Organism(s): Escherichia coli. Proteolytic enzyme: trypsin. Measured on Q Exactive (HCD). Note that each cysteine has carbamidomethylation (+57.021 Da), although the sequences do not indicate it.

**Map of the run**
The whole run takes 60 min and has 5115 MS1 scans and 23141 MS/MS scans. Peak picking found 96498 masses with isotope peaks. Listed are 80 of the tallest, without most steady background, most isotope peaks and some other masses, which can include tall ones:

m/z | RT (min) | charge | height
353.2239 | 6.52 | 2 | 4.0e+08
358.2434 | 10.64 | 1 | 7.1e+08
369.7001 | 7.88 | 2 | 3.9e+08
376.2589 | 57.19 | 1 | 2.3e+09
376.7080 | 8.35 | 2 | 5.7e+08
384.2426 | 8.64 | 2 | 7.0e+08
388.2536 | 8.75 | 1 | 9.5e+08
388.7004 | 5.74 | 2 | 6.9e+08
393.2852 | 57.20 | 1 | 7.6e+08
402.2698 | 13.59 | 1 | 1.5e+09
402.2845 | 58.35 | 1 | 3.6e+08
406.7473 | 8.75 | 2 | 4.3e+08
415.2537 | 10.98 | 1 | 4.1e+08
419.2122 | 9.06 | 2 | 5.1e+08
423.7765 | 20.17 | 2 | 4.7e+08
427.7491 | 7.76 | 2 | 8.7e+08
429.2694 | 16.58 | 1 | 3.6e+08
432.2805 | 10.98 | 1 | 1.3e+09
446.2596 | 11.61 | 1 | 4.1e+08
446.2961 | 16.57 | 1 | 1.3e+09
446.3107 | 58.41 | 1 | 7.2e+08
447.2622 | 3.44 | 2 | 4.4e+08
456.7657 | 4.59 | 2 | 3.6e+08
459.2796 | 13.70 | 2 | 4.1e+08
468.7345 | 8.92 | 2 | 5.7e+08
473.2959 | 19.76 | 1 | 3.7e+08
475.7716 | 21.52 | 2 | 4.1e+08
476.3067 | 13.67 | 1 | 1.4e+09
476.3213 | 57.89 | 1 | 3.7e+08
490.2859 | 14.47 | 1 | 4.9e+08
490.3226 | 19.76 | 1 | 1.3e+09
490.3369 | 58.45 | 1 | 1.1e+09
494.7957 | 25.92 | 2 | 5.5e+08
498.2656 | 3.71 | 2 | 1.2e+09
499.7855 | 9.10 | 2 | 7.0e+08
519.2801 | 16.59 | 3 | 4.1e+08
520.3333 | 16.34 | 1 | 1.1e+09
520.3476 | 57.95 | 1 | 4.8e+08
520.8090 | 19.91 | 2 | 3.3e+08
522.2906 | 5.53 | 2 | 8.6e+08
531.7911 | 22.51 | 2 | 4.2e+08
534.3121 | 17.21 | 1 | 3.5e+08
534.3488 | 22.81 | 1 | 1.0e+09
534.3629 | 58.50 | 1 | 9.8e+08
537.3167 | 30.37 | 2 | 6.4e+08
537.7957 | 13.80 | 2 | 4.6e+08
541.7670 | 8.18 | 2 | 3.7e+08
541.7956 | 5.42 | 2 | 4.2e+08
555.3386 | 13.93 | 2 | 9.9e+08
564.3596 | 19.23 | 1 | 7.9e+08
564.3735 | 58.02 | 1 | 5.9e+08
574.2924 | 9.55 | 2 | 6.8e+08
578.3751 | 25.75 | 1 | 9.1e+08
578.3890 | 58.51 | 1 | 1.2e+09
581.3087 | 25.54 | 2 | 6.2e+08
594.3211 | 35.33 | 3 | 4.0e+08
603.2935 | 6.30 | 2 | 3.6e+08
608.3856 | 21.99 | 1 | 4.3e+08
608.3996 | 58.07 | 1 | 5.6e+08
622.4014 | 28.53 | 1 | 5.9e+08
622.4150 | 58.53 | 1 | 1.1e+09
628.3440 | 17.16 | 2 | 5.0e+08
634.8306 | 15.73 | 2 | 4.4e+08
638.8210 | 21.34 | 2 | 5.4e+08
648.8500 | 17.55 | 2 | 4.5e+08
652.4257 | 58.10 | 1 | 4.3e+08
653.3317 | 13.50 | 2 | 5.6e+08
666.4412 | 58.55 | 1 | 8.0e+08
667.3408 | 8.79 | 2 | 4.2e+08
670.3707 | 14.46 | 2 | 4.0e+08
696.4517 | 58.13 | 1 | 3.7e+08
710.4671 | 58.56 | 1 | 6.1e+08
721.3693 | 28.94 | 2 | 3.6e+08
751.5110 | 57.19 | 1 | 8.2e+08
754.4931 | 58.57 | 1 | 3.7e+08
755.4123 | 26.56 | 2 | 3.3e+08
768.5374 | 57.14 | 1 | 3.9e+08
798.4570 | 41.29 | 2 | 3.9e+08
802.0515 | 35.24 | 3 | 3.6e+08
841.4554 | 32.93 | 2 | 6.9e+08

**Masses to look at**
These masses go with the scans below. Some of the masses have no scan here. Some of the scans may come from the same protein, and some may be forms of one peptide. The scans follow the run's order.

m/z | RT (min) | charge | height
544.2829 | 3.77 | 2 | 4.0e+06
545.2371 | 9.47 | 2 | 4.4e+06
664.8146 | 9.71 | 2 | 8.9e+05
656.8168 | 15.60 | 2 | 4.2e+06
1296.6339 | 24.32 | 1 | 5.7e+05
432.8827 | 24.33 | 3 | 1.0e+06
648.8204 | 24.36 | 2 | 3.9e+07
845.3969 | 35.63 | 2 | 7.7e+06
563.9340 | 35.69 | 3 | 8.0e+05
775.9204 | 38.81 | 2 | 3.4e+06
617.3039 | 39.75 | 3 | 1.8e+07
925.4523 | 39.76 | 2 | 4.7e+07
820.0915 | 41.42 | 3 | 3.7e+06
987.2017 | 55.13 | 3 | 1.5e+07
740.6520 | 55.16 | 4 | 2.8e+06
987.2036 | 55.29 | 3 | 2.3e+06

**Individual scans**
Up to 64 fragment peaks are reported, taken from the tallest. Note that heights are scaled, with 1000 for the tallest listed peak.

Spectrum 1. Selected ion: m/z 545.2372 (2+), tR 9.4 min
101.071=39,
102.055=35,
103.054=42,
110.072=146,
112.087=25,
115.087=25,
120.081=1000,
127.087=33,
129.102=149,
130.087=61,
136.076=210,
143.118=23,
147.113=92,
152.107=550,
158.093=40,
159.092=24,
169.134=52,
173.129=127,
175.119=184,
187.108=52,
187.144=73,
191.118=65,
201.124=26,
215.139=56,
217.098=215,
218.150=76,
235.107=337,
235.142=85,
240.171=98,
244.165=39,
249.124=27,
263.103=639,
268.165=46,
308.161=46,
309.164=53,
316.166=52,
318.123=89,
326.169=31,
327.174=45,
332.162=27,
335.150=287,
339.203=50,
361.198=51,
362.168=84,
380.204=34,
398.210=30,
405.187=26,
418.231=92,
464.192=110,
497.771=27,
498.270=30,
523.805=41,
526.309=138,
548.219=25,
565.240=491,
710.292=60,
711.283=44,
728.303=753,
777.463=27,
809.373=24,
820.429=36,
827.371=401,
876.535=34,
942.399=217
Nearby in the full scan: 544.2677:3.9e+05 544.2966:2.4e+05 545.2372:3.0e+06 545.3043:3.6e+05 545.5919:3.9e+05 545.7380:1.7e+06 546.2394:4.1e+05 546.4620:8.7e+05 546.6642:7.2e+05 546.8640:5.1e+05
Assignment: FDVYTECR (near certain)
Peaks accounted for:
120.081	imm. F
728.303	y5
263.103	b2
565.240	y4
827.371	y6
235.107	a2
335.150	y2
942.399	y7
136.076	imm. Y
175.119	y1
464.192	y3
318.123	y2-NH3
362.168	b3
710.292	y5-H2O
711.283	y5-NH3
158.093	y1-NH3
102.055	imm. E
405.187	y6-H2O 2+
548.219	y4-NH3
112.087	imm. R-NH3

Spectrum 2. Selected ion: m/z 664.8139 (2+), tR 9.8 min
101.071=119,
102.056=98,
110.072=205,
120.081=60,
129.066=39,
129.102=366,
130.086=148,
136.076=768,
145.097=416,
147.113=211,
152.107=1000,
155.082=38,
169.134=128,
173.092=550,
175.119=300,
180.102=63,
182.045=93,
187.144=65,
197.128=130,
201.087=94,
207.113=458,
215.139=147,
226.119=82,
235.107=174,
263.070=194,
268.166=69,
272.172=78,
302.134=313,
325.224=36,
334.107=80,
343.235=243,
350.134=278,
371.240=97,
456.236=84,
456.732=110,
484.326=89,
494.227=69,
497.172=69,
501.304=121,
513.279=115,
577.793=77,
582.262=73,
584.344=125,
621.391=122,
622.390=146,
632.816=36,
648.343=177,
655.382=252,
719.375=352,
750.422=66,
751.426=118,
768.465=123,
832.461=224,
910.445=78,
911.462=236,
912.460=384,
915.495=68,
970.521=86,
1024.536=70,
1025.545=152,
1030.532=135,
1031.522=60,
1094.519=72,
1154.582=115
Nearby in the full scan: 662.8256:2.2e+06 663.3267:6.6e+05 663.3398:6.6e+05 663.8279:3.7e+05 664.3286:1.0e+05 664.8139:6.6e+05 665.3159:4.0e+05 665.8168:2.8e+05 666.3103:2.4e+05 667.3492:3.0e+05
Assignment: YADM[Oxidation]LAM[Oxidation]SAK[Crotonyl]K (near certain)
Peaks accounted for:
136.076	imm. Y
207.113	a2
129.102	y1-H2O
719.375	y6
350.134	b3
655.382	y6-CH4SO
343.235	y2
832.461	y7
147.113	y1
648.343	y5
235.107	b2
130.086	y1-NH3
584.344	y5-CH4SO
768.465	y7-CH4SO
501.304	y4
334.107	internal ADM[Oxidation]
1094.519	y9
497.172	b4
915.495	y8-CH4SO
325.224	y2-H2O
632.816	precursor-CH4SO 2+

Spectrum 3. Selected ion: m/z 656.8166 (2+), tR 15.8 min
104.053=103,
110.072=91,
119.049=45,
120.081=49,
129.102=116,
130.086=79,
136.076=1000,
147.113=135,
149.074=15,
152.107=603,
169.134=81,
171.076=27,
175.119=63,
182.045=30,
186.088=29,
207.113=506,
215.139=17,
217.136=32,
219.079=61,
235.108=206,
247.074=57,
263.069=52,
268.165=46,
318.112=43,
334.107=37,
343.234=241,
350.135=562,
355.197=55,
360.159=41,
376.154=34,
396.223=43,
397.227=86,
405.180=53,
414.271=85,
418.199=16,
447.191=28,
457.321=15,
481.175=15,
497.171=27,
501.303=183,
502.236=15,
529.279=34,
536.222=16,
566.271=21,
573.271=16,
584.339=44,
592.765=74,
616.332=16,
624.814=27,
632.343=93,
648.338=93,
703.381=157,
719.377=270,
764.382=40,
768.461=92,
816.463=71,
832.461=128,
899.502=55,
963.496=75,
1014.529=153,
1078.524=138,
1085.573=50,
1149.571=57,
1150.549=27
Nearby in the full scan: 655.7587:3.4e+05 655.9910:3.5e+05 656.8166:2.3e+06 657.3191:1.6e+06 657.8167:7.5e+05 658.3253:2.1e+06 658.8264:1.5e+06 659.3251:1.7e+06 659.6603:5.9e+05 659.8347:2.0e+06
Compared with scan 2, this peptide measures about 15.99 Da lighter. The peaks in common include that scan's b2, b3, y1, y2, y4, y5, y6 and y7. Shifted by that mass: that scan's b4 to 481.175, y9 to 1078.524.
Assignment: YADMLAM[Oxidation]SAK[Crotonyl]K (very likely); YADM[Oxidation]LAMSAK[Crotonyl]K (long shot)
Same sequence; the site is what is uncertain.
Peaks accounted for (best match):
136.076	imm. Y
350.135	b3
207.113	a2
719.377	y6
343.234	y2
235.108	b2
501.303	y4
1014.529	y9-CH4SO
1078.524	y9
147.113	y1
832.461	y7
129.102	y1-H2O
104.053	imm. M
648.338	y5
768.461	y7-CH4SO
414.271	y3
130.086	y1-NH3
963.496	y8
219.079	internal AM[Oxidation]
247.074	internal DM
1149.571	y10
899.502	y8-CH4SO
355.197	internal SAK[Crotonyl]
1085.573	y10-CH4SO
268.165	internal AK[Crotonyl]
584.339	y5-CH4SO
318.112	internal ADM
360.159	internal DML
624.814	precursor-CH4SO 2+
502.236	internal M[Oxidation]SAK[Crotonyl]
481.175	b4

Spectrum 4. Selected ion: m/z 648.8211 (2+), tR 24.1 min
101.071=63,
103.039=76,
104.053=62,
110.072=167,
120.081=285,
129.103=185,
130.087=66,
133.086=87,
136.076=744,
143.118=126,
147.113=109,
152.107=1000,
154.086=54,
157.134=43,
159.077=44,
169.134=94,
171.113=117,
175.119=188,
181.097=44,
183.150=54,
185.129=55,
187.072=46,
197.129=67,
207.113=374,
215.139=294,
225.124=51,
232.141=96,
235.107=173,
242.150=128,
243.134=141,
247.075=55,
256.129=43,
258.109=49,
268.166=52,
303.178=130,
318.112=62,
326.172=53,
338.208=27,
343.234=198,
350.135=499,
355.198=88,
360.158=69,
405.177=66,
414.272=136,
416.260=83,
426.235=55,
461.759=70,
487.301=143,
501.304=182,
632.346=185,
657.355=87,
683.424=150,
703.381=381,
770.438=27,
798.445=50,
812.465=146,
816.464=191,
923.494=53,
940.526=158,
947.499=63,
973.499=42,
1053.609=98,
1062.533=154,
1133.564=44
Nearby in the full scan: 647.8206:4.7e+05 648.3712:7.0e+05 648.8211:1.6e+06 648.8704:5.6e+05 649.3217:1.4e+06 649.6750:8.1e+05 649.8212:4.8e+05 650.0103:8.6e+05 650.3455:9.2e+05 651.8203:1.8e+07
Relative to scan 3, the neutral mass is about 15.99 Da lighter. The peaks in common include scan 3's b2, b3, y1, y2, y3 and y4. Moved by the same mass: that scan's y5 to 632.346, y6 to 703.381, y7 to 816.464, y8 to 947.499, y9 to 1062.533.
Assignment: YADMLAMSAK[Crotonyl]K (near certain)
Peaks accounted for:
136.076	imm. Y
350.135	b3
703.381	y6
207.113	a2
343.234	y2
816.464	y7
632.346	y5
129.103	y1-H2O
501.304	y4
235.107	b2
1062.533	y9
414.272	y3
147.113	y1
355.198	internal SAK[Crotonyl]
360.158	internal DML
130.087	y1-NH3
947.499	y8
104.053	imm. M
318.112	internal ADM
247.075	internal DM
185.129	internal LA
268.166	internal AK[Crotonyl]
187.072	internal AD
159.077	internal SA
1133.564	y10
157.134	internal LA-CO

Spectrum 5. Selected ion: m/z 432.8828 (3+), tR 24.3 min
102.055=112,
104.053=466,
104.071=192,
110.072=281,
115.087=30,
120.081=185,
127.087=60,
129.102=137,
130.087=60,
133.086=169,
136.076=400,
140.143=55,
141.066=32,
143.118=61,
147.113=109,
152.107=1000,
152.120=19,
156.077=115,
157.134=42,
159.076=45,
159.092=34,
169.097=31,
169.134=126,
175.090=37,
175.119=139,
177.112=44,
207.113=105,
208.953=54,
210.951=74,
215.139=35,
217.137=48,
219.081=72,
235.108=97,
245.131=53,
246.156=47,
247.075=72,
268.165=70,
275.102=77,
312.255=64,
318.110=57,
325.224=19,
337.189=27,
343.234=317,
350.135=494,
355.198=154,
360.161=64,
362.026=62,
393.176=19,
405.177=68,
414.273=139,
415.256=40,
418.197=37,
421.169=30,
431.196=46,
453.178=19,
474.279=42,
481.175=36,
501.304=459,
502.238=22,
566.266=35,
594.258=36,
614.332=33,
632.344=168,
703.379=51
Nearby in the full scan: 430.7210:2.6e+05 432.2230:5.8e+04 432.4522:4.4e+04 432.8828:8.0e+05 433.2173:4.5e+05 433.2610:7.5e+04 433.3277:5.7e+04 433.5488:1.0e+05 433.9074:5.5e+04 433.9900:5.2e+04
Same neutral mass as scan 4, in a different charge state and at about the same time. Shared peaks include scan 4's b2, b3, y1, y2, y3, y4, y5 and y6.
Assignment: YADMLAMSAK[Crotonyl]K (near certain)
Peaks accounted for:
350.135	b3
104.053	imm. M
501.304	y4
136.076	imm. Y
343.234	y2
632.344	y5
355.198	internal SAK[Crotonyl]
414.273	y3
129.102	y1-H2O
147.113	y1
207.113	a2
235.108	b2
247.075	internal DM
219.081	internal MS
268.165	internal AK[Crotonyl]
360.161	internal DML
130.087	y1-NH3
318.110	internal ADM
245.131	internal ML
703.379	y6
217.137	internal ML-CO
431.196	internal ADML
159.076	internal SA
594.258	b5
481.175	b4
566.266	a5
614.332	y5-H2O
141.066	internal SA-H2O
337.189	internal SAK[Crotonyl]-H2O
325.224	y2-H2O
453.178	a4

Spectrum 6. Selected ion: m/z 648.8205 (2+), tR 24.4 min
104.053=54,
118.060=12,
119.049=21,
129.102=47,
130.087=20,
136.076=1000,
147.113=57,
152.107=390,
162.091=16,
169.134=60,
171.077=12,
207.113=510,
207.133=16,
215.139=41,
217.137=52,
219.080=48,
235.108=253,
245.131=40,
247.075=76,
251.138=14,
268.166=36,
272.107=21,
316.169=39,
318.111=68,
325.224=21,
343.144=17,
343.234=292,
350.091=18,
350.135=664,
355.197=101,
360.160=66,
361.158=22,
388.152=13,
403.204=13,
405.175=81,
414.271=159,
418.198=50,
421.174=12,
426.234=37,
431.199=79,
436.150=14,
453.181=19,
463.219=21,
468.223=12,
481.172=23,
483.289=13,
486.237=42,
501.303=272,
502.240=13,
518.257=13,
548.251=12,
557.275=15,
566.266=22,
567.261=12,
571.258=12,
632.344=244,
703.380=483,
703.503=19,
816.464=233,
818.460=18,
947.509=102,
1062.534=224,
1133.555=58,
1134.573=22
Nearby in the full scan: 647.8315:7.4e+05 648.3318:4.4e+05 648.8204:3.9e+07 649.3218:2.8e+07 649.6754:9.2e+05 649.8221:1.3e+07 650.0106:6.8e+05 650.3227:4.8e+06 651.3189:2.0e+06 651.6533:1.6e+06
The same neutral mass as scan 5, in a different charge state and at about the same time. Shared peaks include that scan's b3, b4, y1, y2, y3, y4, y5 and y6.
Assignment: YADMLAMSAK[Crotonyl]K (near certain)
Peaks accounted for:
136.076	imm. Y
350.135	b3
207.113	a2
703.380	y6
343.234	y2
501.303	y4
235.108	b2
632.344	y5
816.464	y7
1062.534	y9
414.271	y3
947.509	y8
355.197	internal SAK[Crotonyl]
431.199	internal ADML
247.075	internal DM
318.111	internal ADM
360.160	internal DML
147.113	y1
104.053	imm. M
217.137	internal ML-CO
219.080	internal MS
129.102	y1-H2O
486.237	internal MSAK[Crotonyl]
245.131	internal ML
316.169	internal MLA
268.166	internal AK[Crotonyl]
481.172	b4
325.224	y2-H2O
130.087	y1-NH3
453.181	a4
403.204	internal LAMS
483.289	y4-H2O

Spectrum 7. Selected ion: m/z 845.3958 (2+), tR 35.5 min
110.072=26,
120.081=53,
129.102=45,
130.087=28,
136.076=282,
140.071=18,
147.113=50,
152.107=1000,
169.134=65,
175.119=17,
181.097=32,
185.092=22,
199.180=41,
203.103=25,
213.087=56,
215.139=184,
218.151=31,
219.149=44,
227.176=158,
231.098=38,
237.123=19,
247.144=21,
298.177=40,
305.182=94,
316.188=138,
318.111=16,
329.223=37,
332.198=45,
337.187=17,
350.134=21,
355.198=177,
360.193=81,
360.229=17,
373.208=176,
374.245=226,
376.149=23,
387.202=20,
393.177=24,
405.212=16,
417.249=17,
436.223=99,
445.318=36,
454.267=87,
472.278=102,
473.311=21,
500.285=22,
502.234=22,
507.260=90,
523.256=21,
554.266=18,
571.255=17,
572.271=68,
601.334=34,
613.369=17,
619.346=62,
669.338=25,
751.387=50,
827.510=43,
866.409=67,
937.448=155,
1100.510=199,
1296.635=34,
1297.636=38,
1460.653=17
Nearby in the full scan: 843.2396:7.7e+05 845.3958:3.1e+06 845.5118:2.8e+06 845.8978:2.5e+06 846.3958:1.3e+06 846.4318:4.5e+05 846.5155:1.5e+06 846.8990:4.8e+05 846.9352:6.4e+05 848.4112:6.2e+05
Assignment: ETYK[Crotonyl]YADMLAMSAK (near certain)
Peaks accounted for:
136.076	imm. Y
1100.510	y10
937.448	y9
436.223	y4
305.182	y3
507.260	y5
572.271	b4-H2O
866.409	y8
213.087	b2-H2O
751.387	y7
147.113	y1
129.102	y1-H2O
231.098	b2
1297.636	y11 isotope
1296.635	y11
218.151	y2
130.087	y1-NH3
203.103	a2
376.149	b3-H2O
523.256	internal YK[Crotonyl]Y
350.134	internal YAD
318.111	internal ADM

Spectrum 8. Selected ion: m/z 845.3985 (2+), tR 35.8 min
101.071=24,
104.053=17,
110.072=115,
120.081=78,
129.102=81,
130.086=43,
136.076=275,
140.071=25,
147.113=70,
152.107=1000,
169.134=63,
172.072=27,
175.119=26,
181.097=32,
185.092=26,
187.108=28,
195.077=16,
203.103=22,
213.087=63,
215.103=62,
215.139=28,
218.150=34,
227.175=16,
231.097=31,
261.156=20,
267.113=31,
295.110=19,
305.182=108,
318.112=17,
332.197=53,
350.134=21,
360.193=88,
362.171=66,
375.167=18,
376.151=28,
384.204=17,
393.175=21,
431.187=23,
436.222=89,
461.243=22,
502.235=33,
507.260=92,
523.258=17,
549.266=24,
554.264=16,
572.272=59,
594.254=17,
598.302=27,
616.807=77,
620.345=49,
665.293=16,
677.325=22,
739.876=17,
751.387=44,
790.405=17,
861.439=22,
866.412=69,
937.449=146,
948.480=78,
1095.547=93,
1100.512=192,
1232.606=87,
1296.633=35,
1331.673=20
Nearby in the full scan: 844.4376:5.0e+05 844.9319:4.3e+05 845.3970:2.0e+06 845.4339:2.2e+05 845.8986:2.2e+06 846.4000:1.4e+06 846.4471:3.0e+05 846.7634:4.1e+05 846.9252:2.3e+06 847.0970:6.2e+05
Same precursor as scan 7 and at about the same time. The peaks in common include that scan's y3, y4, y5, y7, y8, y9, y10 and y11.
Assignment: ETYK[Crotonyl]YADMLAMSAK (near certain)
Peaks accounted for:
136.076	imm. Y
1100.512	y10
937.449	y9
305.182	y3
507.260	y5
436.222	y4
129.102	y1-H2O
147.113	y1
866.412	y8
213.087	b2-H2O
572.272	b4-H2O
620.345	y6
751.387	y7
130.086	y1-NH3
1296.633	y11
218.150	y2
231.097	b2
376.151	b3-H2O
461.243	internal TYK[Crotonyl]
203.103	a2
350.134	internal YAD
318.112	internal ADM
104.053	imm. M
523.258	internal YK[Crotonyl]Y

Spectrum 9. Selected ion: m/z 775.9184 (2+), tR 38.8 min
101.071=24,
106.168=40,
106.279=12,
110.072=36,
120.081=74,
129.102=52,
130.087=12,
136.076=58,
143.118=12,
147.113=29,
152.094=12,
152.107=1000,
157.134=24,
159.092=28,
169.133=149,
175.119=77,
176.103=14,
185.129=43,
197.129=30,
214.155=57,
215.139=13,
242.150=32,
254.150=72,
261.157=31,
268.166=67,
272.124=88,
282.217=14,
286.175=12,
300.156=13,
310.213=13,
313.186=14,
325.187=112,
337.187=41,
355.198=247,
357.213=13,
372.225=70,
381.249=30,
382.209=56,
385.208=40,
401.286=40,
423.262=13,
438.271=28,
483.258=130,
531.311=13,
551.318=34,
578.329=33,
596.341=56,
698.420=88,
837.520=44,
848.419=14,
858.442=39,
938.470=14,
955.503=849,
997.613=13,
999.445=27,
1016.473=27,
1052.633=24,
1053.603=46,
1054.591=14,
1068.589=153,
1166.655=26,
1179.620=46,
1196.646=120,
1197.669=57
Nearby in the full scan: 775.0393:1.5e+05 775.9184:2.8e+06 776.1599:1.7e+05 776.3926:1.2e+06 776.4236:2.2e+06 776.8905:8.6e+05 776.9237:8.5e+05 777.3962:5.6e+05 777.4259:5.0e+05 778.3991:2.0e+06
Assignment: TGK[Crotonyl]QLPCPAELLR (near certain)
Peaks accounted for:
955.503	y8
355.198	b3
1068.589	y9
483.258	b4
1196.646	y10
325.187	internal K[Crotonyl]Q
698.420	y6
175.119	y1
254.150	internal GK[Crotonyl]
214.155	internal QL-CO
596.341	b5
382.209	internal GK[Crotonyl]Q
1179.620	y10-NH3
337.187	b3-H2O
401.286	y3
578.329	b5-H2O
242.150	internal QL
438.271	internal K[Crotonyl]QL
101.071	imm. Q
938.470	y8-NH3

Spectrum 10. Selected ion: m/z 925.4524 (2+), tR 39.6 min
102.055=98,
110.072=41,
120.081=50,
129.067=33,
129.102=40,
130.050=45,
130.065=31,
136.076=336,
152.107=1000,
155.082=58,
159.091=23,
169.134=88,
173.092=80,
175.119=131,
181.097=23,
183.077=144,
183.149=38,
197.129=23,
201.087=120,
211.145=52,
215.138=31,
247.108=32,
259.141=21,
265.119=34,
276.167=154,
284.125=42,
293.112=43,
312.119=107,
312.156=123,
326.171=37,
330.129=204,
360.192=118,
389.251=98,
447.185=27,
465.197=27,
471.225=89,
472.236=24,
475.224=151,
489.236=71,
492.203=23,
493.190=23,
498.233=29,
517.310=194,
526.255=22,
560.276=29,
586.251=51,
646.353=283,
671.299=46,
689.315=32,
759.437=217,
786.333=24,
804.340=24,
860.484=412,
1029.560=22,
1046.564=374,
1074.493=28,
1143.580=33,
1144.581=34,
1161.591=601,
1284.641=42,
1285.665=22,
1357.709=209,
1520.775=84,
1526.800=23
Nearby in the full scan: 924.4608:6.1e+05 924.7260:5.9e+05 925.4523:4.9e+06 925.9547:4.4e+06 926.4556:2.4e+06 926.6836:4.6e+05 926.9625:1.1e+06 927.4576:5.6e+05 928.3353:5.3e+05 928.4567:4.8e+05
Assignment: EAEYK[Crotonyl]DWTIEQITR (near certain)
Peaks accounted for:
1161.591	y9
860.484	y7
1046.564	y8
136.076	imm. Y
646.353	y5
759.437	y6
1357.709	y10
330.129	b3
517.310	y4
276.167	y2
183.077	b2-H2O
175.119	y1
312.156	internal K[Crotonyl]D
201.087	b2
360.192	internal YK[Crotonyl]
312.119	b3-H2O
102.055	a1
389.251	y3
471.225	internal EYK[Crotonyl]-H2O
1520.775	y11
173.092	a2
489.236	internal EYK[Crotonyl]
671.299	b5-H2O
293.112	internal EY
1144.581	y9-H2O isotope
265.119	internal EY-CO
1143.580	y9-H2O
689.315	b5
215.138	internal TI
498.233	internal K[Crotonyl]DW
560.276	internal AEYK[Crotonyl]
465.197	a4
804.340	b6
786.333	b6-H2O
159.091	imm. W
197.129	internal TI-H2O
493.190	b4
259.141	y2-NH3

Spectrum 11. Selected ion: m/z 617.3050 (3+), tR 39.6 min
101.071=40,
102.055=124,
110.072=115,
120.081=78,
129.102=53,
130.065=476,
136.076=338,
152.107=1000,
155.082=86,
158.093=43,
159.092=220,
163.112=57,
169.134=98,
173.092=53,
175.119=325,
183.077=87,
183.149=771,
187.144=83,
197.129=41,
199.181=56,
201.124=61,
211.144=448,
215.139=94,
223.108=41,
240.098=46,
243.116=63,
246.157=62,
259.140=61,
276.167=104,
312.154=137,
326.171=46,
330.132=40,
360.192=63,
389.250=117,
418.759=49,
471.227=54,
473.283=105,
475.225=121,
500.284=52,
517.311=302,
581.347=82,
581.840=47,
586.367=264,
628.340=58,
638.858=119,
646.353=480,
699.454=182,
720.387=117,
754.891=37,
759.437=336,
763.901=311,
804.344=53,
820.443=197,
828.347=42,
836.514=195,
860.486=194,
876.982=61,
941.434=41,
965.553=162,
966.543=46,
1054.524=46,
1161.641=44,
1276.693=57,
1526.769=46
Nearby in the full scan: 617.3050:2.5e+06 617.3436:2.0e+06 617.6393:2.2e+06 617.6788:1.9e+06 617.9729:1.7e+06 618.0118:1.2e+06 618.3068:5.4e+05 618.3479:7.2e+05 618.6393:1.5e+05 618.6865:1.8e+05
Same neutral mass as scan 10, in a different charge state and at about the same time. The peaks in common include that scan's b6, y1, y2, y3, y4, y5, y6 and y7.
Assignment: EAEYK[Crotonyl]DWTIEQITR (near certain)
Peaks accounted for:
646.353	y5
136.076	imm. Y
759.437	y6
175.119	y1
517.311	y4
159.092	imm. W
860.486	y7
102.055	a1
389.250	y3
276.167	y2
183.077	b2-H2O
259.140	y2-NH3
628.340	y5-H2O
173.092	a2
804.344	b6
500.284	y4-NH3
158.093	y1-NH3
330.132	b3
101.071	imm. Q

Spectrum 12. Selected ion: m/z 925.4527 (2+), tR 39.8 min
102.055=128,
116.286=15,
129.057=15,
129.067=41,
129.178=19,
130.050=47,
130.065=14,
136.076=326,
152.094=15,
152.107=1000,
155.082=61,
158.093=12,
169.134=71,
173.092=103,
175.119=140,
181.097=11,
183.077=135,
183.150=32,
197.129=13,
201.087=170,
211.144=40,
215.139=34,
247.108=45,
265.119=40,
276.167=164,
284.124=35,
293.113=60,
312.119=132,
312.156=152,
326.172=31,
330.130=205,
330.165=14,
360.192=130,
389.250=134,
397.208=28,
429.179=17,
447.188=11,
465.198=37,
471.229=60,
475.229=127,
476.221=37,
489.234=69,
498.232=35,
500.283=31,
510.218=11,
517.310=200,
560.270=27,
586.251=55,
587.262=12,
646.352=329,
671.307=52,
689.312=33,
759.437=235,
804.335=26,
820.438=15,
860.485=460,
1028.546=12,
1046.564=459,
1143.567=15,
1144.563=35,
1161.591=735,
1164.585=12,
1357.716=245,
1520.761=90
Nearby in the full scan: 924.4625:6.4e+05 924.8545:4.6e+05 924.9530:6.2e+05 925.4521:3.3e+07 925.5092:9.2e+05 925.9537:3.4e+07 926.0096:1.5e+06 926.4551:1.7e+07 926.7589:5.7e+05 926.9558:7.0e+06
Same precursor as scan 10 and at about the same time. Shared peaks include that scan's y3, y4, y5, y6, y7, y8, y9 and y10.
Assignment: EAEYK[Crotonyl]DWTIEQITR (near certain)
Peaks accounted for:
1161.591	y9
860.485	y7
1046.564	y8
646.352	y5
136.076	imm. Y
1357.716	y10
759.437	y6
330.130	b3
517.310	y4
201.087	b2
276.167	y2
312.156	internal K[Crotonyl]D
175.119	y1
183.077	b2-H2O
389.250	y3
312.119	b3-H2O
360.192	internal YK[Crotonyl]
102.055	a1
173.092	a2
489.234	internal EYK[Crotonyl]
293.113	internal EY
671.307	b5-H2O
265.119	internal EY-CO
498.232	internal K[Crotonyl]DW
1144.563	y9-NH3
215.139	internal TI
689.312	b5
500.283	y4-NH3
560.270	internal AEYK[Crotonyl]
804.335	b6
197.129	internal TI-H2O
1028.546	y8-H2O
158.093	y1-NH3

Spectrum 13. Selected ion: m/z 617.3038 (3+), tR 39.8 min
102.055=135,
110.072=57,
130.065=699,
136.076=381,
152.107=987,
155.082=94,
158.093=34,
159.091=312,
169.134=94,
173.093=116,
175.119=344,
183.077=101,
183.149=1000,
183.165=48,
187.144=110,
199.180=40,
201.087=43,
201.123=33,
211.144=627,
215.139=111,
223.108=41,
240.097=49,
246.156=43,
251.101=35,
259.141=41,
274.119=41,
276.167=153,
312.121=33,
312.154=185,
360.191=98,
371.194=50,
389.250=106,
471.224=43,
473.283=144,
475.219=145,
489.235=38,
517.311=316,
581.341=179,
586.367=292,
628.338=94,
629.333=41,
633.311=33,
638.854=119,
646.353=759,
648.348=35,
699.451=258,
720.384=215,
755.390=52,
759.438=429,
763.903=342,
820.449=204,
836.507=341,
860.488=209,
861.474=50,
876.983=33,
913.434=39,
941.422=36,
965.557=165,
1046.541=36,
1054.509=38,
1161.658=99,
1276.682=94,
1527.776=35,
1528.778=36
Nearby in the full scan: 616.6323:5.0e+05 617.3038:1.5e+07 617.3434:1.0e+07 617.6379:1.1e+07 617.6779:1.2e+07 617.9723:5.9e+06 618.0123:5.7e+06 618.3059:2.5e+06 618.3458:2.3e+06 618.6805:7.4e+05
The same neutral mass as scan 10, in a different charge state and at about the same time. The peaks in common include scan 10's b2, y1, y2, y3, y4, y5, y6 and y7.
Assignment: EAEYK[Crotonyl]DWTIEQITR (near certain)
Peaks accounted for:
646.353	y5
759.438	y6
136.076	imm. Y
175.119	y1
517.311	y4
159.091	imm. W
860.488	y7
276.167	y2
475.219	internal YK[Crotonyl]D
102.055	a1
173.093	a2
389.250	y3
183.077	b2-H2O
628.338	y5-H2O
371.194	internal IEQ
471.224	internal EYK[Crotonyl]-H2O
201.087	b2
629.333	y5-NH3
259.141	y2-NH3
489.235	internal EYK[Crotonyl]
158.093	y1-NH3
312.121	b3-H2O

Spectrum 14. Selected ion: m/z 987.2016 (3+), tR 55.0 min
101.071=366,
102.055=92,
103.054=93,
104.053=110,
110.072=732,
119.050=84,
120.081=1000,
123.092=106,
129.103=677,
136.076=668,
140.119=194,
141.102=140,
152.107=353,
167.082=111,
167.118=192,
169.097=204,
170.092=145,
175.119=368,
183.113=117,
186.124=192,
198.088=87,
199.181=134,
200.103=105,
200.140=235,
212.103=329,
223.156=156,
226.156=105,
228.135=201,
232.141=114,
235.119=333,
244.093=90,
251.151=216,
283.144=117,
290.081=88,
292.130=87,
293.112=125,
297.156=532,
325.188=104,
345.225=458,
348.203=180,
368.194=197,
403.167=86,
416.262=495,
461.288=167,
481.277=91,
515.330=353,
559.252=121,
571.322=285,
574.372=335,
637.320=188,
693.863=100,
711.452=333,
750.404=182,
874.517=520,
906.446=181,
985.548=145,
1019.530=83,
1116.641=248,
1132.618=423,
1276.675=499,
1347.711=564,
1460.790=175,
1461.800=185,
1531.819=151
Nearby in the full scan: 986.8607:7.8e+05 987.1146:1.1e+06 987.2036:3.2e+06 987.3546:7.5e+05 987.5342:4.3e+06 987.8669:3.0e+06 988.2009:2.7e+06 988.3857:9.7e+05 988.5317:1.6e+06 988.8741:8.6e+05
Assignment: LLPHIPADQFPAQALACELYK[Crotonyl]VAGIR (near certain)
Peaks accounted for:
120.081	imm. F
110.072	imm. H
136.076	imm. Y
1347.711	y11
297.156	internal PAQ
874.517	y7
1276.675	y10
416.262	y4
345.225	y3
1132.618	b10
175.119	y1
101.071	imm. Q
515.330	y5
574.372	b5
235.119	internal PH
711.452	y6
1116.641	y9
251.151	internal HI
169.097	internal PA
228.135	internal VAG
368.194	internal PAQA
1461.800	y12 isotope
750.404	b14 2+
348.203	internal LPH
1460.790	y12
461.288	b4
223.156	internal HI-CO
1531.819	y13
985.548	b9
141.102	internal PA-CO
199.181	a2
559.252	internal PADQF
200.103	internal AQ
102.055	imm. E
481.277	internal PAQAL
244.093	internal DQ
290.081	internal CE
403.167	internal CEL

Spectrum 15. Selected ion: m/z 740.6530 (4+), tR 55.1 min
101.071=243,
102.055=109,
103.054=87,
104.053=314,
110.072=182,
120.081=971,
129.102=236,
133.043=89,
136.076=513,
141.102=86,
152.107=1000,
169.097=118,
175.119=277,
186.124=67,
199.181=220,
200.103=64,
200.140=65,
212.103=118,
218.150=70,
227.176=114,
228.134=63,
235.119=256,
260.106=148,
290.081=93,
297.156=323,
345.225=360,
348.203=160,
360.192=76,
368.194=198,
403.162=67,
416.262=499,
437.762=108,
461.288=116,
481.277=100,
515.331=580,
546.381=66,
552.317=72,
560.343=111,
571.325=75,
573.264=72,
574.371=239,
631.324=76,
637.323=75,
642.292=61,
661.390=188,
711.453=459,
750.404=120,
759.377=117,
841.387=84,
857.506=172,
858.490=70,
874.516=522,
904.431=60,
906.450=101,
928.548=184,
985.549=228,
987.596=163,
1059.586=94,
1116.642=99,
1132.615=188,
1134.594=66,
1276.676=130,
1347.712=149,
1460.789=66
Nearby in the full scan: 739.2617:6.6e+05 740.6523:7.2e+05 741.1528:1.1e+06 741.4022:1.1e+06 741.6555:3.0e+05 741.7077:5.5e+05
Same neutral mass as scan 14, in a different charge state and at about the same time. Recurring here: scan 14's y4, y5, y6, y7, y9, y10, y11 and y12.
Assignment: LLPHIPADQFPAQALACELYK[Crotonyl]VAGIR (near certain)
Peaks accounted for:
120.081	imm. F
515.331	y5
874.516	y7
136.076	imm. Y
416.262	y4
711.453	y6
345.225	y3
297.156	internal PAQ
175.119	y1
235.119	internal PH
101.071	imm. Q
574.371	b5
985.549	b9
199.181	a2
368.194	internal PAQA
1132.615	b10
110.072	imm. H
987.596	y8
348.203	internal LPH
1347.712	y11
1276.676	y10
750.404	b14 2+
169.097	internal PA
461.288	b4
227.176	b2
102.055	imm. E
437.762	y7 2+
481.277	internal PAQAL
1116.642	y9
290.081	internal CE
133.043	imm. C(cam)
141.102	internal PA-CO
631.324	internal PHIPAD
360.192	internal YK[Crotonyl]
552.317	internal PAQALA
403.162	internal CEL
546.381	a5
1460.789	y12
200.103	internal AQ
228.134	internal VAG

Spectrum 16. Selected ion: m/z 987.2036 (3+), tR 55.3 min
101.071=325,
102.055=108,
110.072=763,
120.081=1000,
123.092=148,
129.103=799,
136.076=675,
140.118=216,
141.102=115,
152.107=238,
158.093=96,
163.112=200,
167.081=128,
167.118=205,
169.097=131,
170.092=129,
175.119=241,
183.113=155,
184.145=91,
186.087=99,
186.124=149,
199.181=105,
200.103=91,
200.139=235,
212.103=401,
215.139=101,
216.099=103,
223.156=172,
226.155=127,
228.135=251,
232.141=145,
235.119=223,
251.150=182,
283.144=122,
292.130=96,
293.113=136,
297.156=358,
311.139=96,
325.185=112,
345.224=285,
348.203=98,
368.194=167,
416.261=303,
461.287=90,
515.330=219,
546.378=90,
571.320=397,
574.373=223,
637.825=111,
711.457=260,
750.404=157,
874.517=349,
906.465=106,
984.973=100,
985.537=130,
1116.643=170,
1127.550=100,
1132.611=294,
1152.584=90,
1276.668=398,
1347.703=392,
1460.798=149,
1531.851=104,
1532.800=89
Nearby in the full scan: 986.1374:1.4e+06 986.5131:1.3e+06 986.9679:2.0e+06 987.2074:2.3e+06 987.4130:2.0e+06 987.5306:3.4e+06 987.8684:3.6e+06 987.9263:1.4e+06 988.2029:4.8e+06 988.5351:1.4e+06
The same precursor as scan 14 and at about the same time. Shared peaks include that scan's y5, y6, y7, y9, y10, y11, y12 and y13.
Assignment: LLPHIPADQFPAQALACELYK[Crotonyl]VAGIR (near certain)
Peaks accounted for:
120.081	imm. F
110.072	imm. H
136.076	imm. Y
1276.668	y10
1347.703	y11
297.156	internal PAQ
874.517	y7
101.071	imm. Q
416.261	y4
1132.611	b10
345.224	y3
711.457	y6
228.135	internal VAG
175.119	y1
235.119	internal PH
574.373	b5
515.330	y5
251.150	internal HI
223.156	internal HI-CO
1116.643	y9
368.194	internal PAQA
750.404	b14 2+
1460.798	y12
169.097	internal PA
985.537	b9
141.102	internal PA-CO
102.055	imm. E
199.181	a2
1531.851	y13
348.203	internal LPH
158.093	y1-NH3
200.103	internal AQ
461.287	b4
546.378	a5

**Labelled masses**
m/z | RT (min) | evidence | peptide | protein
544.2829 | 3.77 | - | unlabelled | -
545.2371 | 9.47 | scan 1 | FDVYTECR | tnaA
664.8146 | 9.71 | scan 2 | YADM[Oxidation]LAM[Oxidation]SAK[Crotonyl]K | tnaA
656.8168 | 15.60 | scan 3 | YADMLAM[Oxidation]SAK[Crotonyl]K (site uncertain) | tnaA
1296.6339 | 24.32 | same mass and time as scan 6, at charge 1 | YADMLAMSAK[Crotonyl]K | tnaA
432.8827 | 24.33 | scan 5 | YADMLAMSAK[Crotonyl]K | tnaA
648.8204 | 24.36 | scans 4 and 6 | YADMLAMSAK[Crotonyl]K | tnaA
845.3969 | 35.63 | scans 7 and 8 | ETYK[Crotonyl]YADMLAMSAK | tnaA
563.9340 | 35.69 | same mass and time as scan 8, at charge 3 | ETYK[Crotonyl]YADMLAMSAK | tnaA
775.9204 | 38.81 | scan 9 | TGK[Crotonyl]QLPCPAELLR | tnaA
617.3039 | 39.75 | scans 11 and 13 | EAEYK[Crotonyl]DWTIEQITR | tnaA
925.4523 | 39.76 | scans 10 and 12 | EAEYK[Crotonyl]DWTIEQITR | tnaA
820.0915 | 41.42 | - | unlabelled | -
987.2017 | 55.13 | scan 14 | LLPHIPADQFPAQALACELYK[Crotonyl]VAGIR | tnaA
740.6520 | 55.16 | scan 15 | LLPHIPADQFPAQALACELYK[Crotonyl]VAGIR | tnaA
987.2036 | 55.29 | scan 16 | LLPHIPADQFPAQALACELYK[Crotonyl]VAGIR | tnaA

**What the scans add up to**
- Scans 1, 2, 3, 4, 5, 6, 7, 8, 9, 10, 11, 12, 13, 14, 15 and 16: 6 peptides of Tryptophanase (tnaA, P0A853). These scans cover residues 242-270, 288-295, 367-392 and 407-419 of its 471 residues.